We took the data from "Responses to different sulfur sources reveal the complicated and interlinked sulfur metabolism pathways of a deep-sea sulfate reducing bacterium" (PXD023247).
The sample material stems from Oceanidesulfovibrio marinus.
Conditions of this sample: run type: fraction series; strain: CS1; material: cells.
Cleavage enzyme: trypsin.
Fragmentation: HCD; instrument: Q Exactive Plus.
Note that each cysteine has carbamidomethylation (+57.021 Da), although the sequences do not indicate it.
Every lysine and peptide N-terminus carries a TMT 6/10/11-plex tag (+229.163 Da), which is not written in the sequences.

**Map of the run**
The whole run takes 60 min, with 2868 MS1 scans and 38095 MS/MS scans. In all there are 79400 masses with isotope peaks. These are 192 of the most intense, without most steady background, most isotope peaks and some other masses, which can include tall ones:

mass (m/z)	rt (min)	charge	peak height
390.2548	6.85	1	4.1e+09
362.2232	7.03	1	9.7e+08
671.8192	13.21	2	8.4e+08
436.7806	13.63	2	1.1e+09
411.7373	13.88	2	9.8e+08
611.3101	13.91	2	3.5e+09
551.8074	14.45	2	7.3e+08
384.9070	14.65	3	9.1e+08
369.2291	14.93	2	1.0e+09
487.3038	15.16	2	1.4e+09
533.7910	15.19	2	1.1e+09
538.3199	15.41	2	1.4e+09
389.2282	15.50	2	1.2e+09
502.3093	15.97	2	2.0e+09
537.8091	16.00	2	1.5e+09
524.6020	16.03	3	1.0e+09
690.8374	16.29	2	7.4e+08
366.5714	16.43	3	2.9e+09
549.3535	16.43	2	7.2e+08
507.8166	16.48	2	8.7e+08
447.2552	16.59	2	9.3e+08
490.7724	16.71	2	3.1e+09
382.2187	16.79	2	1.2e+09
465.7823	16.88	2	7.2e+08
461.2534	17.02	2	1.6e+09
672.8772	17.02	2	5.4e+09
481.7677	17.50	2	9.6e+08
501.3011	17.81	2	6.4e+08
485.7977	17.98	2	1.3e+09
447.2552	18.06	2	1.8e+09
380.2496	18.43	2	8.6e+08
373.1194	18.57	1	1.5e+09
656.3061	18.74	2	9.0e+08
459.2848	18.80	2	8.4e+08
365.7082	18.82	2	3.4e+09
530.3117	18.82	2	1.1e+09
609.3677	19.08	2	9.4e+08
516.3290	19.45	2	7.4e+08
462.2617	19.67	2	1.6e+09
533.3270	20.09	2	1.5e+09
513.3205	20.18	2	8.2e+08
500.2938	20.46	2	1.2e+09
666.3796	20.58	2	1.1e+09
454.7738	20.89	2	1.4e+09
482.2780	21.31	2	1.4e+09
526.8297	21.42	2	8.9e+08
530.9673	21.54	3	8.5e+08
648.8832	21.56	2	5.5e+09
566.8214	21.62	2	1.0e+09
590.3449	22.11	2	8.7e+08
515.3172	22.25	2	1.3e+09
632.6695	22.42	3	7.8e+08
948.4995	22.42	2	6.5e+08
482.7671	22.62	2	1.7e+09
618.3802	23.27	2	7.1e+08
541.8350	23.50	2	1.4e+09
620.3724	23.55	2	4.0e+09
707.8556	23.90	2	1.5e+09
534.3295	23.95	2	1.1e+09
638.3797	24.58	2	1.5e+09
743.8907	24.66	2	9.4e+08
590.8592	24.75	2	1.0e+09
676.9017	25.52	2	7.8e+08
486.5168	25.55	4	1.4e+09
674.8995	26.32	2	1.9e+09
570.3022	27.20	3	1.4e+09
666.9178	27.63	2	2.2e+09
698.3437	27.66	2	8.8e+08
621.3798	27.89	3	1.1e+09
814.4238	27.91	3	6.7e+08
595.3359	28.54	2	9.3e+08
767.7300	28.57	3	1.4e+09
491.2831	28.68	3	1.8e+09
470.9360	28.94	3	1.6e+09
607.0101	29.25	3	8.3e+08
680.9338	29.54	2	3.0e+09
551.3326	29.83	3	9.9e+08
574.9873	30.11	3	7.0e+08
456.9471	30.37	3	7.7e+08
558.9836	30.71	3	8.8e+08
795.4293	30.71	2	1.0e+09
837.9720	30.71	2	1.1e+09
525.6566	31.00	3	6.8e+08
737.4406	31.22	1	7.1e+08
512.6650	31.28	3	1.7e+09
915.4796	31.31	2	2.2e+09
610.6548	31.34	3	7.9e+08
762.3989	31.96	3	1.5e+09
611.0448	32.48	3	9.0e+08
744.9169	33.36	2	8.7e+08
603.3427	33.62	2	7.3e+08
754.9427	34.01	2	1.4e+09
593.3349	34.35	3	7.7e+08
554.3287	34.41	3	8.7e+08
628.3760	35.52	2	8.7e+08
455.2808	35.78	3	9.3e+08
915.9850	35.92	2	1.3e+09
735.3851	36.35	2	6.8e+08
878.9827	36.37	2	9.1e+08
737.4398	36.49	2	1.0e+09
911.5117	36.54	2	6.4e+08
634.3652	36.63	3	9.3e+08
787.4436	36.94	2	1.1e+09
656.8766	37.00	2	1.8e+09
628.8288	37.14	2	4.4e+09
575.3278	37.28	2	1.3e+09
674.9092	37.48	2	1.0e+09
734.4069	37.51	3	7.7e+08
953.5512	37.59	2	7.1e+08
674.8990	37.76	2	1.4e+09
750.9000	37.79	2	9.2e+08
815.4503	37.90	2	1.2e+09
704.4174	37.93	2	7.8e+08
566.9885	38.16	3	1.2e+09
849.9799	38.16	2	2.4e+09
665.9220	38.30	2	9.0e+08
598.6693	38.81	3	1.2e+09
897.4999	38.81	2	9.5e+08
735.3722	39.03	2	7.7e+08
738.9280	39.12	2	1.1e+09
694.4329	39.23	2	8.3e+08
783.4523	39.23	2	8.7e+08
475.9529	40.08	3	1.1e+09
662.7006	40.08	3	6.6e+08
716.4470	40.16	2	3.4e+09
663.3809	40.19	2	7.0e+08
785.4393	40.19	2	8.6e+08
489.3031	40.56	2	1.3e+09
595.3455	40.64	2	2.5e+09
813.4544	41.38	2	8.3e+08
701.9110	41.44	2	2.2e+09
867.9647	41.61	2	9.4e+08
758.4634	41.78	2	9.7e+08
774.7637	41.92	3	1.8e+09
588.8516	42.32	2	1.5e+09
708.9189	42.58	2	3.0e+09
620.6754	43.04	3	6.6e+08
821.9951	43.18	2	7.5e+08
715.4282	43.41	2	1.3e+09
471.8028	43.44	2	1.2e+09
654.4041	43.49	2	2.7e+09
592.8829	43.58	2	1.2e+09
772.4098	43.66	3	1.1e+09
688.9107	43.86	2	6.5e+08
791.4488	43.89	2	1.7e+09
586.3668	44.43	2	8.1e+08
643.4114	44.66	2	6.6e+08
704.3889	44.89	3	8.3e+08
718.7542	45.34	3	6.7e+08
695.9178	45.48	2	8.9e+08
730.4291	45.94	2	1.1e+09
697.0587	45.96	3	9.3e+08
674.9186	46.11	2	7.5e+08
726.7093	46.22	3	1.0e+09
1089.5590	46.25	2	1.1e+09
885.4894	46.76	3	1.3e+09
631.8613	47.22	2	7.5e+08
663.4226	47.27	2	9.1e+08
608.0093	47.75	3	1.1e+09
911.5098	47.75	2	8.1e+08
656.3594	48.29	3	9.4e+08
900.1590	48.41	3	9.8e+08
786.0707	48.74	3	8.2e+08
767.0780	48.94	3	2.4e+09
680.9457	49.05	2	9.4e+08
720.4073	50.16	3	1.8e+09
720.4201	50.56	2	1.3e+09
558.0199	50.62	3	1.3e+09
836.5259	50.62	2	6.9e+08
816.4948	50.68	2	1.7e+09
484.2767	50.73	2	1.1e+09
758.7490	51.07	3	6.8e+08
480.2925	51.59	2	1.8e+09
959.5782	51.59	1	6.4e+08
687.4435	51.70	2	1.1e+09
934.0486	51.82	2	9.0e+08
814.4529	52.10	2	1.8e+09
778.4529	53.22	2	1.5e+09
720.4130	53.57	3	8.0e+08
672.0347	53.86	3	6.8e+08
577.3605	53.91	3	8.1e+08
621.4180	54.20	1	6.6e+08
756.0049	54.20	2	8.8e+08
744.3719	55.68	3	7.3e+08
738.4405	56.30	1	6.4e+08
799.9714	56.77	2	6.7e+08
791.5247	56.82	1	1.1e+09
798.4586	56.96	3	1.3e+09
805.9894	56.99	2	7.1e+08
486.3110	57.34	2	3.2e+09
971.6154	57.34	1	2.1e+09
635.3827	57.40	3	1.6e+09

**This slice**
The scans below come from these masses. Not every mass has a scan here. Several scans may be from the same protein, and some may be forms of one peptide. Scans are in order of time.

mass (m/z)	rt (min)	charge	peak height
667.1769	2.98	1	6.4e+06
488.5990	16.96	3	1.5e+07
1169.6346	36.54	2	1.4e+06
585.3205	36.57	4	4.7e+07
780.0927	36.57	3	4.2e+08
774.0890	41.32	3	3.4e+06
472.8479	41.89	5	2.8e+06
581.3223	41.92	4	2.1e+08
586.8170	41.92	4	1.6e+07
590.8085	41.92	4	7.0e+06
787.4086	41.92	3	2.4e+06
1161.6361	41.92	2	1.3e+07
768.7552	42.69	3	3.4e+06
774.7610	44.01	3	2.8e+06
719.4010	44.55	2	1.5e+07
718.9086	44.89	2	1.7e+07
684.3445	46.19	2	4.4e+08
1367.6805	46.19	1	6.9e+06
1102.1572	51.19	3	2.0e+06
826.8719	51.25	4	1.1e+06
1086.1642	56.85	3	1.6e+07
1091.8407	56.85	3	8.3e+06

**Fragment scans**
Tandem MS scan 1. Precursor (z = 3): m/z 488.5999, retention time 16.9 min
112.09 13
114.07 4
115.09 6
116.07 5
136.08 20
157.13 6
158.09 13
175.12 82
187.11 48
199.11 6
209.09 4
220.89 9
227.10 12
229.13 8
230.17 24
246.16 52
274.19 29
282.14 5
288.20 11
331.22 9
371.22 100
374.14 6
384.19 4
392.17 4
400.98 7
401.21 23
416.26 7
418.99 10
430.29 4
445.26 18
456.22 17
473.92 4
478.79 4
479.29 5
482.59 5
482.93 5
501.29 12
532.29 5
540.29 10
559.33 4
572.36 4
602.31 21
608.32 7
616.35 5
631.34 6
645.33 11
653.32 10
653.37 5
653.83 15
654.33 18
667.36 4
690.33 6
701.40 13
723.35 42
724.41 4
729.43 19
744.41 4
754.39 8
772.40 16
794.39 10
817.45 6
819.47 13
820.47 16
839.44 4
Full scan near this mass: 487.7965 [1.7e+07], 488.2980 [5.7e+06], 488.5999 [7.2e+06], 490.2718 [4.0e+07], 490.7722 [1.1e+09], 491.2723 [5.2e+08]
What it could be:
1. TNYDALRPER | near certain, 99%
Source protein: Periplasmic [NiFe] hydrogenase large subunit (DQK91_07035, A0A6P1ZIP9)
Assigned peaks: 371.22 is y6++, 175.12 is y1, 723.35 is b4, 230.17 is tag ion, 401.21 is y3, 136.08 is imm Y, 445.26 is b2, 158.09 is y1-NH3, 112.09 is imm R-NH3, 227.10 is PE internal, 645.33 is b9++, 794.39 is b5, 540.29 is y4-NH3, 331.22 is b1, 608.32 is b3, 199.11 is PE-CO internal, 482.93 is parent-H2O+++ M+1, 482.59 is parent-H2O+++, 653.37 is y5-NH3, 532.29 is b7++, 384.19 is y3-NH3, 724.41 is y6-NH3, 839.44 is y7-NH3, 209.09 is PE-H2O internal

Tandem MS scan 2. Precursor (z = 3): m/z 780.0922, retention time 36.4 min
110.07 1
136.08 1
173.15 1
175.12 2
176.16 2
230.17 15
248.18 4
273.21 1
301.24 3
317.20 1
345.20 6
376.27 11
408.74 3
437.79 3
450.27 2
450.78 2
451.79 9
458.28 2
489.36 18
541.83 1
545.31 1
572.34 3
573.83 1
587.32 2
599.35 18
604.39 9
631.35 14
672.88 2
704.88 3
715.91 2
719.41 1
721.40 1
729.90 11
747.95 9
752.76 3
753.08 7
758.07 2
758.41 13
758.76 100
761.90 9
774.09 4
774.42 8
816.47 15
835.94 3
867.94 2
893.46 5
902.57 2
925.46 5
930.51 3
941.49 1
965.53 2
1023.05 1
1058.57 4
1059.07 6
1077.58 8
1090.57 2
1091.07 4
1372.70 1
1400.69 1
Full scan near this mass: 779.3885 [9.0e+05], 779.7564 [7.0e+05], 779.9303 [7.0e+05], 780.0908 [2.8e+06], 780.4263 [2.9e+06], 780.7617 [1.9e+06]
What it could be:
1. DLSKPM(ox)DFNPDDIK | near certain, 99%
Source protein: Periplasmic [NiFe] hydrogenase large subunit (DQK91_07035, A0A6P1ZIP9)
Assigned peaks: 758.76 is parent-CH4SO+++, 489.36 is y2, 230.17 is tag ion, 816.47 is y5, 631.35 is b7++, 376.27 is y1, 604.39 is y3, 761.90 is b9++, 451.79 is b4++, 1077.58 is y7, 774.42 is parent-NH3+++, 345.20 is b1, 925.46 is b12++, 774.09 is parent-H2O+++, 408.74 is y5++, 930.51 is y6, 704.88 is b8++, 867.94 is b11++, 902.57 is b4, 458.28 is b2, 317.20 is a1, 719.41 is y4, 1372.70 is y10-CH4SO, 545.31 is b3, 573.83 is b6++

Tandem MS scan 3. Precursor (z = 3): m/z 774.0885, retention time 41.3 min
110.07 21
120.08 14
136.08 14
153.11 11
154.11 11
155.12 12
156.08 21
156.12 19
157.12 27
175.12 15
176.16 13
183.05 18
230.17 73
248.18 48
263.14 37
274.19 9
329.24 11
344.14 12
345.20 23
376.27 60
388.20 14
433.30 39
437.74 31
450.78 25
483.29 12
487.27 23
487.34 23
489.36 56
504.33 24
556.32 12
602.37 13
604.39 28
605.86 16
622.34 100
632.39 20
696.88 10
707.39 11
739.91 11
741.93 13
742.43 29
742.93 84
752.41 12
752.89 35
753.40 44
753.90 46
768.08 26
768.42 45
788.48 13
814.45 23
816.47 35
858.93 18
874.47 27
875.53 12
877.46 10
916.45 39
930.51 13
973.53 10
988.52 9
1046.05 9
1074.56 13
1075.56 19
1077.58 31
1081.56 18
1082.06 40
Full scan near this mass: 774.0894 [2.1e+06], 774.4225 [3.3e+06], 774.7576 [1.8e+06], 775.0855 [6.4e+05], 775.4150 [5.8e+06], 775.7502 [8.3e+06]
What it could be:
1. DLSKPM(ox)D(-h2o)FNPDDIK | toss-up, 50%
2. DLS(-h2o)KPM(ox)DFNPDDIK | long shot, 35%
The fragments leave the site open.
Source protein: Periplasmic [NiFe] hydrogenase large subunit (DQK91_07035, A0A6P1ZIP9)
Assigned peaks, taking the likeliest candidate: 622.34 is b7++, 230.17 is tag ion, 376.27 is y1, 489.36 is y2, 753.90 is b9++ M+2, 768.42 is parent-NH3+++, 753.40 is b9++ M+1, 916.45 is b12++, 752.89 is b9++, 816.47 is y5, 1077.58 is y7, 604.39 is y3, 768.08 is parent-H2O+++, 345.20 is b1, 858.93 is b11++, 120.08 is imm F, 930.51 is y6, 344.14 is DDI internal, 988.52 is y13++

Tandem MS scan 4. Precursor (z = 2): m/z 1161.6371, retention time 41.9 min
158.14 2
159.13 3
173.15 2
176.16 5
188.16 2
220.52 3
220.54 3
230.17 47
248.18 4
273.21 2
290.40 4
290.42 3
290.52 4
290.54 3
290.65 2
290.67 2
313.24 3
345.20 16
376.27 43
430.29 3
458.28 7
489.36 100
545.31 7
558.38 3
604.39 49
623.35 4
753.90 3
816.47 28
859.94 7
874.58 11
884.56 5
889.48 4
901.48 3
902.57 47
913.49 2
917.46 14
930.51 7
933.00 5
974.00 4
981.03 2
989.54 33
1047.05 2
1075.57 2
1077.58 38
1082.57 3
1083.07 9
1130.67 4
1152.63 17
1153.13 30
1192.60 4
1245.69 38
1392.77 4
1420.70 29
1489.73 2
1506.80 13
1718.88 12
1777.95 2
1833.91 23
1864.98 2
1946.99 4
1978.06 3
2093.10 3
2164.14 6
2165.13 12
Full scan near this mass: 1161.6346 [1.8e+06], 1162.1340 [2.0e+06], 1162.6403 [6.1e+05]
Relative to scan 2, the neutral mass is about 16.00 Da lighter. The peaks in common include that scan's b3, b4, y1, y2, y3, y5, y6 and y7. Moved by the same mass, divided by the ion's charge: scan 2's b7++ to 623.35, b9++ to 753.90, b11++ to 859.94, b12++ to 917.46.
What it could be:
1. DLSKPMDFNPDDIK | near certain, 99%
Source protein: Periplasmic [NiFe] hydrogenase large subunit (DQK91_07035, A0A6P1ZIP9)
Assigned peaks: 489.36 is y2, 604.39 is y3, 230.17 is tag ion, 902.57 is b4, 376.27 is y1, 1077.58 is y7, 1245.69 is b7, 989.54 is y13++, 1153.13 is parent-NH3++, 1420.70 is y10, 816.47 is y5, 1833.91 is b12, 1152.63 is parent-H2O++, 345.20 is b1, 917.46 is b12++, 1506.80 is b9, 1718.88 is b11, 874.58 is a4, 930.51 is y6, 545.31 is b3, 458.28 is b2, 859.94 is b11++, 933.00 is y12++, 884.56 is b4-H2O, 1130.67 is b6, 889.48 is y11++, 1946.99 is b13, 1192.60 is y8, 623.35 is b7++, 1392.77 is b8, 974.00 is b13++, 558.38 is LSK internal, 753.90 is b9++, 430.29 is a2, 1978.06 is y13, 913.49 is y6-NH3, 981.03 is y13-NH3++, 1864.98 is y12, 1777.95 is y11

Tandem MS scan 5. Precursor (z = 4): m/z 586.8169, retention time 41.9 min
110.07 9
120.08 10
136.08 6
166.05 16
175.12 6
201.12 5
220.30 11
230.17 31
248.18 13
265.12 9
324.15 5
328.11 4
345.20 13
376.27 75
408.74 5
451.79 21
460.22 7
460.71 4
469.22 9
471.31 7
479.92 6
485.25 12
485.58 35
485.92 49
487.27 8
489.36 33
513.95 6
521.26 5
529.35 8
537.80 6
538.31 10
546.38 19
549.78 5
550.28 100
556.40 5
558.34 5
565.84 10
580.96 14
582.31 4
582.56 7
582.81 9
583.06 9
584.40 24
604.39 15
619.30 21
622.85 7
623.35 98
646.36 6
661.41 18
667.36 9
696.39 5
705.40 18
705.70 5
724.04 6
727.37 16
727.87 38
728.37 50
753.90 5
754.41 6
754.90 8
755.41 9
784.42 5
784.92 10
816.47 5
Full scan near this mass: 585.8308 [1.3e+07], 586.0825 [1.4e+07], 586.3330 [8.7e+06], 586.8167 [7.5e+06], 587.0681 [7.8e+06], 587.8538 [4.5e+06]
What it could be: none found

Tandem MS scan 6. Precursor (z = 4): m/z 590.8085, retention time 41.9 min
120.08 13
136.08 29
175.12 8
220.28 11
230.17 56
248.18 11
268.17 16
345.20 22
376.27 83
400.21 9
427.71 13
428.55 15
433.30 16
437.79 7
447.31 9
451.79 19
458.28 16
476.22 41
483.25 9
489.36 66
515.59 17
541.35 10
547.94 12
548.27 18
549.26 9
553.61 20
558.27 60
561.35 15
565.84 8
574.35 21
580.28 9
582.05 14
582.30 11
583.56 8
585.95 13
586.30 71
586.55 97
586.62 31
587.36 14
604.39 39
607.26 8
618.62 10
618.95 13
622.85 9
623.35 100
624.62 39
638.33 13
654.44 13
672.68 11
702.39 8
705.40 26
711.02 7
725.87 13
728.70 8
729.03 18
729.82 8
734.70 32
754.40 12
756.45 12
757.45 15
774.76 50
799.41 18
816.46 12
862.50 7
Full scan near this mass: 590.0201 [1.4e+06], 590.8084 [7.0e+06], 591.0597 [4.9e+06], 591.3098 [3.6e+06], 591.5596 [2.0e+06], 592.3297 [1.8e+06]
Relative to scan 4, the neutral mass is about 37.95 Da heavier. Recurring here: that scan's b1, b2, b7++, y1, y2 and y3.
What it could be:
1. DLSKPMDFNPDDIK + a calcium ion in place of two protons (+37.947 Da) (site open) | very likely, 90%
Source protein: Periplasmic [NiFe] hydrogenase large subunit (DQK91_07035, A0A6P1ZIP9)
Assigned peaks: 623.35 is b7++, 586.55 is parent-NH3++++, 376.27 is y1, 586.30 is parent-H2O++++, 489.36 is y2, 558.27 is y7++, 230.17 is tag ion, 476.22 is y6-NH3++, 604.39 is y3, 345.20 is b1, 451.79 is b4++, 458.28 is b2, 587.36 is y3-NH3, 120.08 is imm F, 427.71 is y5++, 672.68 is y13+++, 549.26 is y7-H2O++, 565.84 is b6++, 729.82 is y10++, 607.26 is y8-NH3++

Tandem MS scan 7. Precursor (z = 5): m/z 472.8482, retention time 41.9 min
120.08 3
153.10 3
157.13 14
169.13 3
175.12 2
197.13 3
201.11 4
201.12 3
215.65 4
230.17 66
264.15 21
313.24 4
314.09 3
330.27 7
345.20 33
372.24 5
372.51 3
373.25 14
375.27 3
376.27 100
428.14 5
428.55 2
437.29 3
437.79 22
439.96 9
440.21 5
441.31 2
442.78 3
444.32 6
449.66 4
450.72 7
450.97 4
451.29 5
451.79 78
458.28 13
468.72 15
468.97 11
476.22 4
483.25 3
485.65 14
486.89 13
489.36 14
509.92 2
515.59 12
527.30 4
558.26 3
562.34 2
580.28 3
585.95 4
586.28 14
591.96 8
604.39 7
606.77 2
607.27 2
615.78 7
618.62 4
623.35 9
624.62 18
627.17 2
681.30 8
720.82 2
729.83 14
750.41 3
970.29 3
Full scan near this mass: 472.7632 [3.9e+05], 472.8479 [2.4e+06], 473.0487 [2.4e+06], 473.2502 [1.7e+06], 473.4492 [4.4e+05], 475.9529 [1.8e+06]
Same neutral mass as scan 6, in a different charge state and at about the same time. Shared peaks include scan 6's b2, b4++, b7++, y1, y2, y3, y7++ and y10++.
What it could be:
1. DLSKPMDFNPDDIK + a calcium ion in place of two protons (+37.947 Da) (site open) | very likely, 90%
Source protein: Periplasmic [NiFe] hydrogenase large subunit (DQK91_07035, A0A6P1ZIP9)
Assigned peaks: 376.27 is y1, 451.79 is b4++, 230.17 is tag ion, 345.20 is b1, 489.36 is y2, 729.83 is y10++, 458.28 is b2, 623.35 is b7++, 681.30 is y9++, 615.78 is y8++, 604.39 is y3, 476.22 is y6-NH3++, 527.30 is b3-H2O, 558.26 is y7++, 442.78 is b4-H2O++, 120.08 is imm F, 201.12 is LS internal, 720.82 is y10-H2O++, 607.27 is y8-NH3++, 606.77 is y8-H2O++

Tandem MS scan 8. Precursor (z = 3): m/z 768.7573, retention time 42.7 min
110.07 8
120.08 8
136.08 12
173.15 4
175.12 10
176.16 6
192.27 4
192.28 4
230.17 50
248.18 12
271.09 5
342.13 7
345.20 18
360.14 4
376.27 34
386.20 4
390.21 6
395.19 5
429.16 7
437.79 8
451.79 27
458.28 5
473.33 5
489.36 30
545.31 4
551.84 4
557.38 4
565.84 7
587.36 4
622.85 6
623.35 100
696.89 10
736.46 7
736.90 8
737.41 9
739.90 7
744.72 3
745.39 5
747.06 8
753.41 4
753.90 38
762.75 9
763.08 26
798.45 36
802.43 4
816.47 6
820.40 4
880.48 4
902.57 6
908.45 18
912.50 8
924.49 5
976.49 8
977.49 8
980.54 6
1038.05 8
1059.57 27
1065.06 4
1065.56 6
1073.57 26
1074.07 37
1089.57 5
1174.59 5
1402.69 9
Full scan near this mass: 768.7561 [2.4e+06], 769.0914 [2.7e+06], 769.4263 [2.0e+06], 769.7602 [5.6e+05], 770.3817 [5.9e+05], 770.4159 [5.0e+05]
Relative to scan 4, this peptide measures about 18.01 Da lighter. Shared peaks include that scan's b1, b2, b3, b4, b7++, b9++, y1 and y2. Shifted by that mass, divided by the ion's charge: scan 4's b12++ to 908.45, y5 to 798.45, y6 to 912.50, y7 to 1059.57, y8 to 1174.59.
What it could be:
1. DLSKPMDFNPD(-h2o)DIK | likely, 65%
2. DLSKPMDFNPDD(-h2o)IK | long shot, 25%
The fragments leave the site open.
Source protein: Periplasmic [NiFe] hydrogenase large subunit (DQK91_07035, A0A6P1ZIP9)
Assigned peaks, taking the likeliest candidate: 623.35 is b7++, 230.17 is tag ion, 753.90 is b9++, 798.45 is y5, 376.27 is y1, 489.36 is y2, 1059.57 is y7, 451.79 is b4++, 763.08 is parent-NH3+++, 345.20 is b1, 908.45 is b12++, 696.89 is b8++, 1402.69 is y10, 762.75 is parent-H2O+++, 120.08 is imm F, 912.50 is y6, 565.84 is b6++, 980.54 is y13++, 902.57 is b4, 458.28 is b2, 1174.59 is y8, 745.39 is b9-NH3++, 587.36 is y3-NH3, 802.43 is b10++, 545.31 is b3, 880.48 is y11++

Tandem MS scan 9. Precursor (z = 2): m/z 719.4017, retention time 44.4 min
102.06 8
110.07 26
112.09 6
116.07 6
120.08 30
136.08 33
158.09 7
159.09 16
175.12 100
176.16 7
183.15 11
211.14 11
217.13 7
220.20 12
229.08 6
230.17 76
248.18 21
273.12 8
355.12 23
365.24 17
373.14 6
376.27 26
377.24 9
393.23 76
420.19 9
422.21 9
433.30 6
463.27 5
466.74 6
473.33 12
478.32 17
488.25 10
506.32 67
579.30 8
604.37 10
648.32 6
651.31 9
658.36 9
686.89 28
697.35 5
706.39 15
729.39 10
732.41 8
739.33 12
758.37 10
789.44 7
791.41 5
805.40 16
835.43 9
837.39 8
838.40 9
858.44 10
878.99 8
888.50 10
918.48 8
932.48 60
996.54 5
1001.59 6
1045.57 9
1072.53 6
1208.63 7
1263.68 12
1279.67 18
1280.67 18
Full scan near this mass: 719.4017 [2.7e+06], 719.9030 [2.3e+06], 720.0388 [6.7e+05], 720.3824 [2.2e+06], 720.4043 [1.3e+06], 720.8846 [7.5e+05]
What it could be:
1. YIPQ(deam)GVLFDR | near certain, 99%
Source protein: Periplasmic [NiFe] hydrogenase large subunit (DQK91_07035, A0A6P1ZIP9)
Assigned peaks: 175.12 is y1, 393.23 is b1, 230.17 is tag ion, 506.32 is b2, 932.48 is y8, 136.08 is imm Y, 120.08 is imm F, 478.32 is a2, 365.24 is a1, 706.39 is y6, 1263.68 is b9, 183.15 is IP-CO internal, 211.14 is IP internal, 888.50 is b6, 420.19 is y3-NH3, 835.43 is y7, 1045.57 is y9, 273.12 is y2-NH3, 732.41 is b4, 789.44 is b5, 158.09 is y1-NH3, 1001.59 is b7, 112.09 is imm R-NH3, 466.74 is y8++

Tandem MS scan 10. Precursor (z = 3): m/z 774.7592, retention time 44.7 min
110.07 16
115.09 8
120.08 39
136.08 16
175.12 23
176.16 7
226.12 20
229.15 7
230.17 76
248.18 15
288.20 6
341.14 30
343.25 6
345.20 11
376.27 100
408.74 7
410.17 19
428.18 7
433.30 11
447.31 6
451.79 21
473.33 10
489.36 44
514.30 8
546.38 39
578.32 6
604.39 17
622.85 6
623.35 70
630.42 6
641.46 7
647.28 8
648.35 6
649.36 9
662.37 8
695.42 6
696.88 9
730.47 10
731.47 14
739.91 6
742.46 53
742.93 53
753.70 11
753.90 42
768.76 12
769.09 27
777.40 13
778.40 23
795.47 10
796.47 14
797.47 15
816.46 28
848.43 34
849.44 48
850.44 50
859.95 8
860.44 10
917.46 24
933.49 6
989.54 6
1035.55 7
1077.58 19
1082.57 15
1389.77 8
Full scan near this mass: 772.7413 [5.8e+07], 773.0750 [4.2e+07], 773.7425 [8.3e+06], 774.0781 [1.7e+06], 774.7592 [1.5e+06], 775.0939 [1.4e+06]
Same neutral mass as scan 4, at another charge, but 3 min later. Shared peaks include that scan's b11++, b12++, y1, y2, y3, y5, y7 and y13++.
What it could be:
1. DLSKPMDFNPDDIK | near certain, 99%
Source protein: Periplasmic [NiFe] hydrogenase large subunit (DQK91_07035, A0A6P1ZIP9)
Assigned peaks: 376.27 is y1, 230.17 is tag ion, 623.35 is b7++, 489.36 is y2, 753.90 is b9++, 120.08 is imm F, 816.46 is y5, 769.09 is parent-NH3+++, 917.46 is b12++, 451.79 is b4++, 1077.58 is y7, 604.39 is y3, 768.76 is parent-H2O+++, 345.20 is b1, 860.44 is b11++ M+1, 696.88 is b8++, 859.95 is b11++, 408.74 is y5++, 989.54 is y13++

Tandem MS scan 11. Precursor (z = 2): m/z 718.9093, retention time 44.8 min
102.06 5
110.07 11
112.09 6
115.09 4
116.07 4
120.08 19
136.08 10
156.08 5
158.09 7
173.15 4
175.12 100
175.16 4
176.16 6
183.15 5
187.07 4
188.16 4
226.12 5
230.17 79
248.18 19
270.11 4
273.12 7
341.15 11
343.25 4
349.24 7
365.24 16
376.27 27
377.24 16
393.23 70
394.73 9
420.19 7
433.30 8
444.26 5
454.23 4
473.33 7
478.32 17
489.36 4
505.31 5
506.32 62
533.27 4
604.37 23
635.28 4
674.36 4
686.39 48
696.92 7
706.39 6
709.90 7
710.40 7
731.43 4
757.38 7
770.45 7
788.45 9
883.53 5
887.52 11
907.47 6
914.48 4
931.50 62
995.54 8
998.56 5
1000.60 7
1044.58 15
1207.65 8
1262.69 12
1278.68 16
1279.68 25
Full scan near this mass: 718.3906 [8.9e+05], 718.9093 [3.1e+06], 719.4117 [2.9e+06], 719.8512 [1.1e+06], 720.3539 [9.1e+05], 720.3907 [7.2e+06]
Compared with scan 9, the neutral mass is about 0.98 Da lighter. The peaks in common include that scan's b1, b2, y1 and y6. Shifted by that mass: scan 9's b4 to 731.43, b5 to 788.45, b6 to 887.52, b7 to 1000.60, b9 to 1262.69.
What it could be:
1. YIPQGVLFDR | near certain, 99%
Source protein: Periplasmic [NiFe] hydrogenase large subunit (DQK91_07035, A0A6P1ZIP9)
Assigned peaks: 175.12 is y1, 230.17 is tag ion, 393.23 is b1, 931.50 is y8, 506.32 is b2, 120.08 is imm F, 478.32 is a2, 365.24 is a1, 1044.58 is y9, 1262.69 is b9, 887.52 is b6, 136.08 is imm Y, 788.45 is b5, 1000.60 is b7, 420.19 is y3-NH3, 158.09 is y1-NH3, 710.40 is parent-NH3++, 709.90 is parent-H2O++, 273.12 is y2-NH3, 112.09 is imm R-NH3, 706.39 is y6, 226.12 is PQ internal, 533.27 is y4-NH3, 731.43 is b4, 914.48 is y8-NH3

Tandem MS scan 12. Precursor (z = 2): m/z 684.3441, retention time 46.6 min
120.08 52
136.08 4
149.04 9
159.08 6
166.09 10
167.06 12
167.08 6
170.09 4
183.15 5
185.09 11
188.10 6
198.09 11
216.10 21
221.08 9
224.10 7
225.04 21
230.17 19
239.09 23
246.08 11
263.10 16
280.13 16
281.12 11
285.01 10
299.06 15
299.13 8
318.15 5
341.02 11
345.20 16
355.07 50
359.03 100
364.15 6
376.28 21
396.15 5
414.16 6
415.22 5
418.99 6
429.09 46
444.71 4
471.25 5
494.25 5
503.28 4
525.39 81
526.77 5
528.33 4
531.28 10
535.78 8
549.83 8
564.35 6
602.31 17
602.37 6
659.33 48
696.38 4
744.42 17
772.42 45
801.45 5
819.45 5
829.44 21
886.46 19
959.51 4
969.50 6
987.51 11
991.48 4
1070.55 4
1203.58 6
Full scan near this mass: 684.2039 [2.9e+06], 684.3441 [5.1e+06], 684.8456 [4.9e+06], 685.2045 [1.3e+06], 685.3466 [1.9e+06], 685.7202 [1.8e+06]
What it could be:
1. DWAGIGGTTNF | near certain, 99%
Source protein: Periplasmic [NiFe] hydrogenase large subunit (DQK91_07035, A0A6P1ZIP9)
Assigned peaks: 120.08 is imm F, 659.33 is b4, 772.42 is b5, 216.10 is GGT internal, 829.44 is b6, 886.46 is b7, 230.17 is tag ion, 602.31 is b3, 744.42 is a5, 345.20 is b1, 263.10 is y2-NH3, 280.13 is y2, 198.09 is GGT-H2O internal, 987.51 is b8, 166.09 is y1, 531.28 is b2, 969.50 is b8-H2O, 364.15 is y3-NH3, 801.45 is a6, 503.28 is a2, 1070.55 is b9-H2O, 959.51 is a8

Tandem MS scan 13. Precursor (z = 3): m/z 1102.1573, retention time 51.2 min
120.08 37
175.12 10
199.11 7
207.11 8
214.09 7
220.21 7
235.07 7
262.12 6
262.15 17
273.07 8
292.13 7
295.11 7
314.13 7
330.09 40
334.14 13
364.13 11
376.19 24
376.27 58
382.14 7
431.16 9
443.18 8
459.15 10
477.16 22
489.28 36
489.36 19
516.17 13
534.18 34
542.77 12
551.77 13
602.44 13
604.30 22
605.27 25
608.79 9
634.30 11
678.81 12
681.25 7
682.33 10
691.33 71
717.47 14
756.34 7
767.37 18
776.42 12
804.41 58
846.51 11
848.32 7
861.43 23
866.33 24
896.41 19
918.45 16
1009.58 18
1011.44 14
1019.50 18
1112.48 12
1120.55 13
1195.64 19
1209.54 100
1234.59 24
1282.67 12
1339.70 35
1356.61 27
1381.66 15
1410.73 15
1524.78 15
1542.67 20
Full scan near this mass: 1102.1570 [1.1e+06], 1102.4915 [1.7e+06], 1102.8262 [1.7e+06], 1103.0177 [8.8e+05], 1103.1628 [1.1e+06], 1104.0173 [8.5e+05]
What it could be:
1. DW(diox)AGIGGTTNFM(ox)SFGEFPTDEYDLNSR | very likely, 85%
Source protein: Periplasmic [NiFe] hydrogenase large subunit (DQK91_07035, A0A6P1ZIP9)
Assigned peaks: 1209.54 is y10, 691.33 is b4, 804.41 is b5, 120.08 is imm F, 489.28 is y4, 1356.61 is y11, 605.27 is y10++, 376.19 is y3, 1234.59 is b10, 861.43 is b6, 604.30 is y5, 1542.67 is y13, 896.41 is y7, 767.37 is y6, 1019.50 is b8, 262.15 is y2, 918.45 is b7, 1381.66 is b11, 1011.44 is y8, 334.14 is FGE internal, 1120.55 is b9, 678.81 is y11++, 776.42 is a5, 1112.48 is y9, 364.13 is FM(ox)S-H2O internal, 634.30 is b3, 175.12 is y1, 443.18 is PTDE internal, 382.14 is FM(ox)S internal, 314.13 is PTD internal, 199.11 is PT internal, 295.11 is FM(ox) internal, 235.07 is M(ox)S internal, 292.13 is SFG internal, 262.12 is NF internal

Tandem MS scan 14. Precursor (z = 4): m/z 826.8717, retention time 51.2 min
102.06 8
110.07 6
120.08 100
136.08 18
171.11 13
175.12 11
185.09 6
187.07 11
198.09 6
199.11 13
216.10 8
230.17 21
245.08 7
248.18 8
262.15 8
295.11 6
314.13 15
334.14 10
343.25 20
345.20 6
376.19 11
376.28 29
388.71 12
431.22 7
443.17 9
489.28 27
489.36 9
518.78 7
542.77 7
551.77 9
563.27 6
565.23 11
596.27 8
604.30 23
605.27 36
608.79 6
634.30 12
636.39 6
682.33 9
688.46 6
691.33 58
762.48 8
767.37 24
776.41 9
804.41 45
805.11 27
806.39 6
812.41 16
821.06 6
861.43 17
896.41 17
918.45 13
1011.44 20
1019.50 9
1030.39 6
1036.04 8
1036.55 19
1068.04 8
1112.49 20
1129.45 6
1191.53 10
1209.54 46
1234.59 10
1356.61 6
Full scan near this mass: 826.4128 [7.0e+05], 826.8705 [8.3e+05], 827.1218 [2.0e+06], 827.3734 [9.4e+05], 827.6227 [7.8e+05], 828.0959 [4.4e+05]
Same neutral mass as scan 13, at another charge and at about the same time. The peaks in common include scan 13's y5, y6, y7, y8, y9, y10, y10++ and y11.
What it could be:
1. DW(diox)AGIGGTTNFM(ox)SFGEFPTDEYDLNSR | very likely, 90%
Source protein: Periplasmic [NiFe] hydrogenase large subunit (DQK91_07035, A0A6P1ZIP9)
Assigned peaks: 120.08 is imm F, 691.33 is b4, 1209.54 is y10, 804.41 is b5, 605.27 is y10++, 489.28 is y4, 767.37 is y6, 604.30 is y5, 230.17 is tag ion, 1011.44 is y8, 1112.49 is y9, 136.08 is imm Y, 896.41 is y7, 861.43 is b6, 314.13 is PTD internal, 171.11 is GI internal, 918.45 is b7, 199.11 is PT internal, 634.30 is b3, 175.12 is y1, 187.07 is GE internal, 376.19 is y3, 1234.59 is b10, 1191.53 is y10-H2O, 334.14 is FGE internal, 1019.50 is b8, 443.17 is PTDE internal, 776.41 is a5, 102.06 is imm E, 216.10 is TN internal, 596.27 is y10-H2O++, 262.15 is y2, 245.08 is DE internal, 563.27 is b2, 1356.61 is y11, 295.11 is FM(ox) internal, 345.20 is b1, 198.09 is TN-H2O internal

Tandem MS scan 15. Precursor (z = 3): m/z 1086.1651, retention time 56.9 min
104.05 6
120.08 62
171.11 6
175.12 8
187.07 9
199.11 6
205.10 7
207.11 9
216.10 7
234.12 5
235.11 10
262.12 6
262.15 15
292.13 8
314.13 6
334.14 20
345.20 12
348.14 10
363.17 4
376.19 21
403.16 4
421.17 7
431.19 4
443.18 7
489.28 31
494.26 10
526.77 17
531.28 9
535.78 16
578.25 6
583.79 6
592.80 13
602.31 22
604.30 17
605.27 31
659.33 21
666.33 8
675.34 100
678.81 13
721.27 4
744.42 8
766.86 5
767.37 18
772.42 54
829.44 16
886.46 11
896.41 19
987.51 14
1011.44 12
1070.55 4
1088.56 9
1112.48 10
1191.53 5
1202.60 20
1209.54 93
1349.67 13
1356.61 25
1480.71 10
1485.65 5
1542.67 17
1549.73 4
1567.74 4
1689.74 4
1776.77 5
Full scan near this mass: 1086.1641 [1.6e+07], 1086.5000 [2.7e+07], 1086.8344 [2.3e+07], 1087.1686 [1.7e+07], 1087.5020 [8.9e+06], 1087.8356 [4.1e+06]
Compared with scan 12, this peptide measures about 1888.80 Da heavier. Recurring here: that scan's b1, b2, b3, b4, b5, b6, b7 and b8.
What it could be:
1. DWAGIGGTTNFMSFGEFPTDEYDLNSR | near certain, 99%
Source protein: Periplasmic [NiFe] hydrogenase large subunit (DQK91_07035, A0A6P1ZIP9)
Assigned peaks: 1209.54 is y10, 120.08 is imm F, 772.42 is b5, 489.28 is y4, 605.27 is y10++, 1356.61 is y11, 602.31 is b3, 376.19 is y3, 659.33 is b4, 334.14 is FGE internal, 1202.60 is b10, 896.41 is y7, 767.37 is y6, 604.30 is y5, 1542.67 is y13, 829.44 is b6, 262.15 is y2, 987.51 is b8, 1349.67 is b11, 678.81 is y11++, 345.20 is b1, 1011.44 is y8, 886.46 is b7, 1480.71 is b12, 1112.48 is y9, 235.11 is SF internal, 1088.56 is b9, 207.11 is SF-CO internal, 187.07 is GE internal, 531.28 is b2, 744.42 is a5, 292.13 is SFG internal, 175.12 is y1, 421.17 is SFGE internal, 443.18 is PTDE internal, 205.10 is FG internal, 216.10 is TN internal, 314.13 is PTD internal, 199.11 is PT internal, 171.11 is GI internal, 104.05 is imm M, 262.12 is NF internal, 1191.53 is y10-H2O, 1776.77 is y15, 234.12 is NF-CO internal, 1485.65 is y12, 721.27 is PTDEYD internal, 363.17 is TNF internal, 1567.74 is b13, 1070.55 is b9-H2O, 1549.73 is b13-H2O, 1689.74 is y14

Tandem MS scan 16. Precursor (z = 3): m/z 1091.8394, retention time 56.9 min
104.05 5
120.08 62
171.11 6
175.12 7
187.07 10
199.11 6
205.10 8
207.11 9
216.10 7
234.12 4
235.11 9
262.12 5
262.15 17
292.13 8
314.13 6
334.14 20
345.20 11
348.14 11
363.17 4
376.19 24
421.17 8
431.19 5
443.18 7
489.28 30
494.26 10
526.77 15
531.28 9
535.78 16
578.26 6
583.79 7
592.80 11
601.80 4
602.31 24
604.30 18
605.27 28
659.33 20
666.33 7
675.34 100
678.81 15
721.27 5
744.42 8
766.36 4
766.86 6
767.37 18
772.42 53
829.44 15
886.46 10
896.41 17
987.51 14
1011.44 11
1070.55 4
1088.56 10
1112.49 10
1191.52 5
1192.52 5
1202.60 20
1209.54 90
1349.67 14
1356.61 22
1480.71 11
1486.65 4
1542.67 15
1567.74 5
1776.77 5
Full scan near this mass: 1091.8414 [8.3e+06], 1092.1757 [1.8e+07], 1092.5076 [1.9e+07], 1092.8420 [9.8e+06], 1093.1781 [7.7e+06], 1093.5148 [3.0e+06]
What it could be:
1. DWAGIGGTTNFM(ox)SFGEFPTDEYDLNSR as its M+1 isotope | very likely, 90%
Source protein: Periplasmic [NiFe] hydrogenase large subunit (DQK91_07035, A0A6P1ZIP9)
Assigned peaks: 1209.54 is y10, 120.08 is imm F, 772.42 is b5, 489.28 is y4, 605.27 is y10++, 602.31 is b3, 376.19 is y3, 1356.61 is y11, 1202.60 is b10, 334.14 is FGE internal, 659.33 is b4, 767.37 is y6, 604.30 is y5, 896.41 is y7, 262.15 is y2, 1542.67 is y13, 829.44 is b6, 678.81 is y11++, 1349.67 is b11, 987.51 is b8, 1011.44 is y8, 345.20 is b1, 886.46 is b7, 1112.49 is y9, 1088.56 is b9, 187.07 is GE internal, 235.11 is SF internal, 207.11 is SF-CO internal, 531.28 is b2, 205.10 is FG internal, 744.42 is a5, 421.17 is SFGE internal, 292.13 is SFG internal, 175.12 is y1, 216.10 is TN internal, 443.18 is PTDE internal, 199.11 is PT internal, 314.13 is PTD internal, 171.11 is GI internal, 1776.77 is y15, 1192.52 is y10-NH3, 262.12 is NF internal, 1191.52 is y10-H2O, 104.05 is imm M, 721.27 is PTDEYD internal, 234.12 is NF-CO internal, 363.17 is TNF internal, 1070.55 is b9-H2O

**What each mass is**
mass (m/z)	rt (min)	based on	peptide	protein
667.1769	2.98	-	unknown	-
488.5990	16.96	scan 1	TNYDALRPER	Periplasmic [NiFe] hydrogenase large subunit (A0A6P1ZIP9)
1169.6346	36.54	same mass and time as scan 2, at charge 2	DLSKPM(ox)DFNPDDIK	Periplasmic [NiFe] hydrogenase large subunit (A0A6P1ZIP9)
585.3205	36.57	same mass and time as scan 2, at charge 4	DLSKPM(ox)DFNPDDIK	Periplasmic [NiFe] hydrogenase large subunit (A0A6P1ZIP9)
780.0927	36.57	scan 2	DLSKPM(ox)DFNPDDIK	Periplasmic [NiFe] hydrogenase large subunit (A0A6P1ZIP9)
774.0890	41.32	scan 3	DLSKPM(ox)D(-h2o)FNPDDIK (site uncertain)	Periplasmic [NiFe] hydrogenase large subunit (A0A6P1ZIP9)
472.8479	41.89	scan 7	DLSKPMDFNPDDIK with a calcium ion in place of two protons (+37.947 Da); the site is not settled	Periplasmic [NiFe] hydrogenase large subunit (A0A6P1ZIP9)
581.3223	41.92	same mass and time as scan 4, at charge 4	DLSKPMDFNPDDIK	Periplasmic [NiFe] hydrogenase large subunit (A0A6P1ZIP9)
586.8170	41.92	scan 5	unknown	-
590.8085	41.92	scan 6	DLSKPMDFNPDDIK, carrying a calcium ion in place of two protons (+37.947 Da) at an undetermined site	Periplasmic [NiFe] hydrogenase large subunit (A0A6P1ZIP9)
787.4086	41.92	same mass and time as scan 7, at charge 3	DLSKPMDFNPDDIK, carrying a calcium ion in place of two protons (+37.947 Da) at an undetermined site	Periplasmic [NiFe] hydrogenase large subunit (A0A6P1ZIP9)
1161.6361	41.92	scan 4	DLSKPMDFNPDDIK	Periplasmic [NiFe] hydrogenase large subunit (A0A6P1ZIP9)
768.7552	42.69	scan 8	DLSKPMDFNPD(-h2o)DIK (site uncertain)	Periplasmic [NiFe] hydrogenase large subunit (A0A6P1ZIP9)
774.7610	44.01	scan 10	DLSKPMDFNPDDIK	Periplasmic [NiFe] hydrogenase large subunit (A0A6P1ZIP9)
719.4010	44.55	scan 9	YIPQ(deam)GVLFDR	Periplasmic [NiFe] hydrogenase large subunit (A0A6P1ZIP9)
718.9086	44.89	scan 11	YIPQGVLFDR	Periplasmic [NiFe] hydrogenase large subunit (A0A6P1ZIP9)
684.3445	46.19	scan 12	DWAGIGGTTNF	Periplasmic [NiFe] hydrogenase large subunit (A0A6P1ZIP9)
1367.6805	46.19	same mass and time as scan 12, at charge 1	DWAGIGGTTNF	Periplasmic [NiFe] hydrogenase large subunit (A0A6P1ZIP9)
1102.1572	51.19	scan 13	DW(diox)AGIGGTTNFM(ox)SFGEFPTDEYDLNSR	Periplasmic [NiFe] hydrogenase large subunit (A0A6P1ZIP9)
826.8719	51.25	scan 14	DW(diox)AGIGGTTNFM(ox)SFGEFPTDEYDLNSR	Periplasmic [NiFe] hydrogenase large subunit (A0A6P1ZIP9)
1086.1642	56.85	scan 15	DWAGIGGTTNFMSFGEFPTDEYDLNSR	Periplasmic [NiFe] hydrogenase large subunit (A0A6P1ZIP9)
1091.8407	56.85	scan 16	DWAGIGGTTNFM(ox)SFGEFPTDEYDLNSR as its M+1 isotope	Periplasmic [NiFe] hydrogenase large subunit (A0A6P1ZIP9)

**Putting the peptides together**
- Scans 1, 2, 3, 4, 6, 7, 8, 9, 10, 11, 12, 13, 14, 15 and 16: 5 peptides of Periplasmic [NiFe] hydrogenase large subunit (DQK91_07035, A0A6P1ZIP9). These scans cover residues 232-241 and 273-323 of its 554 residues.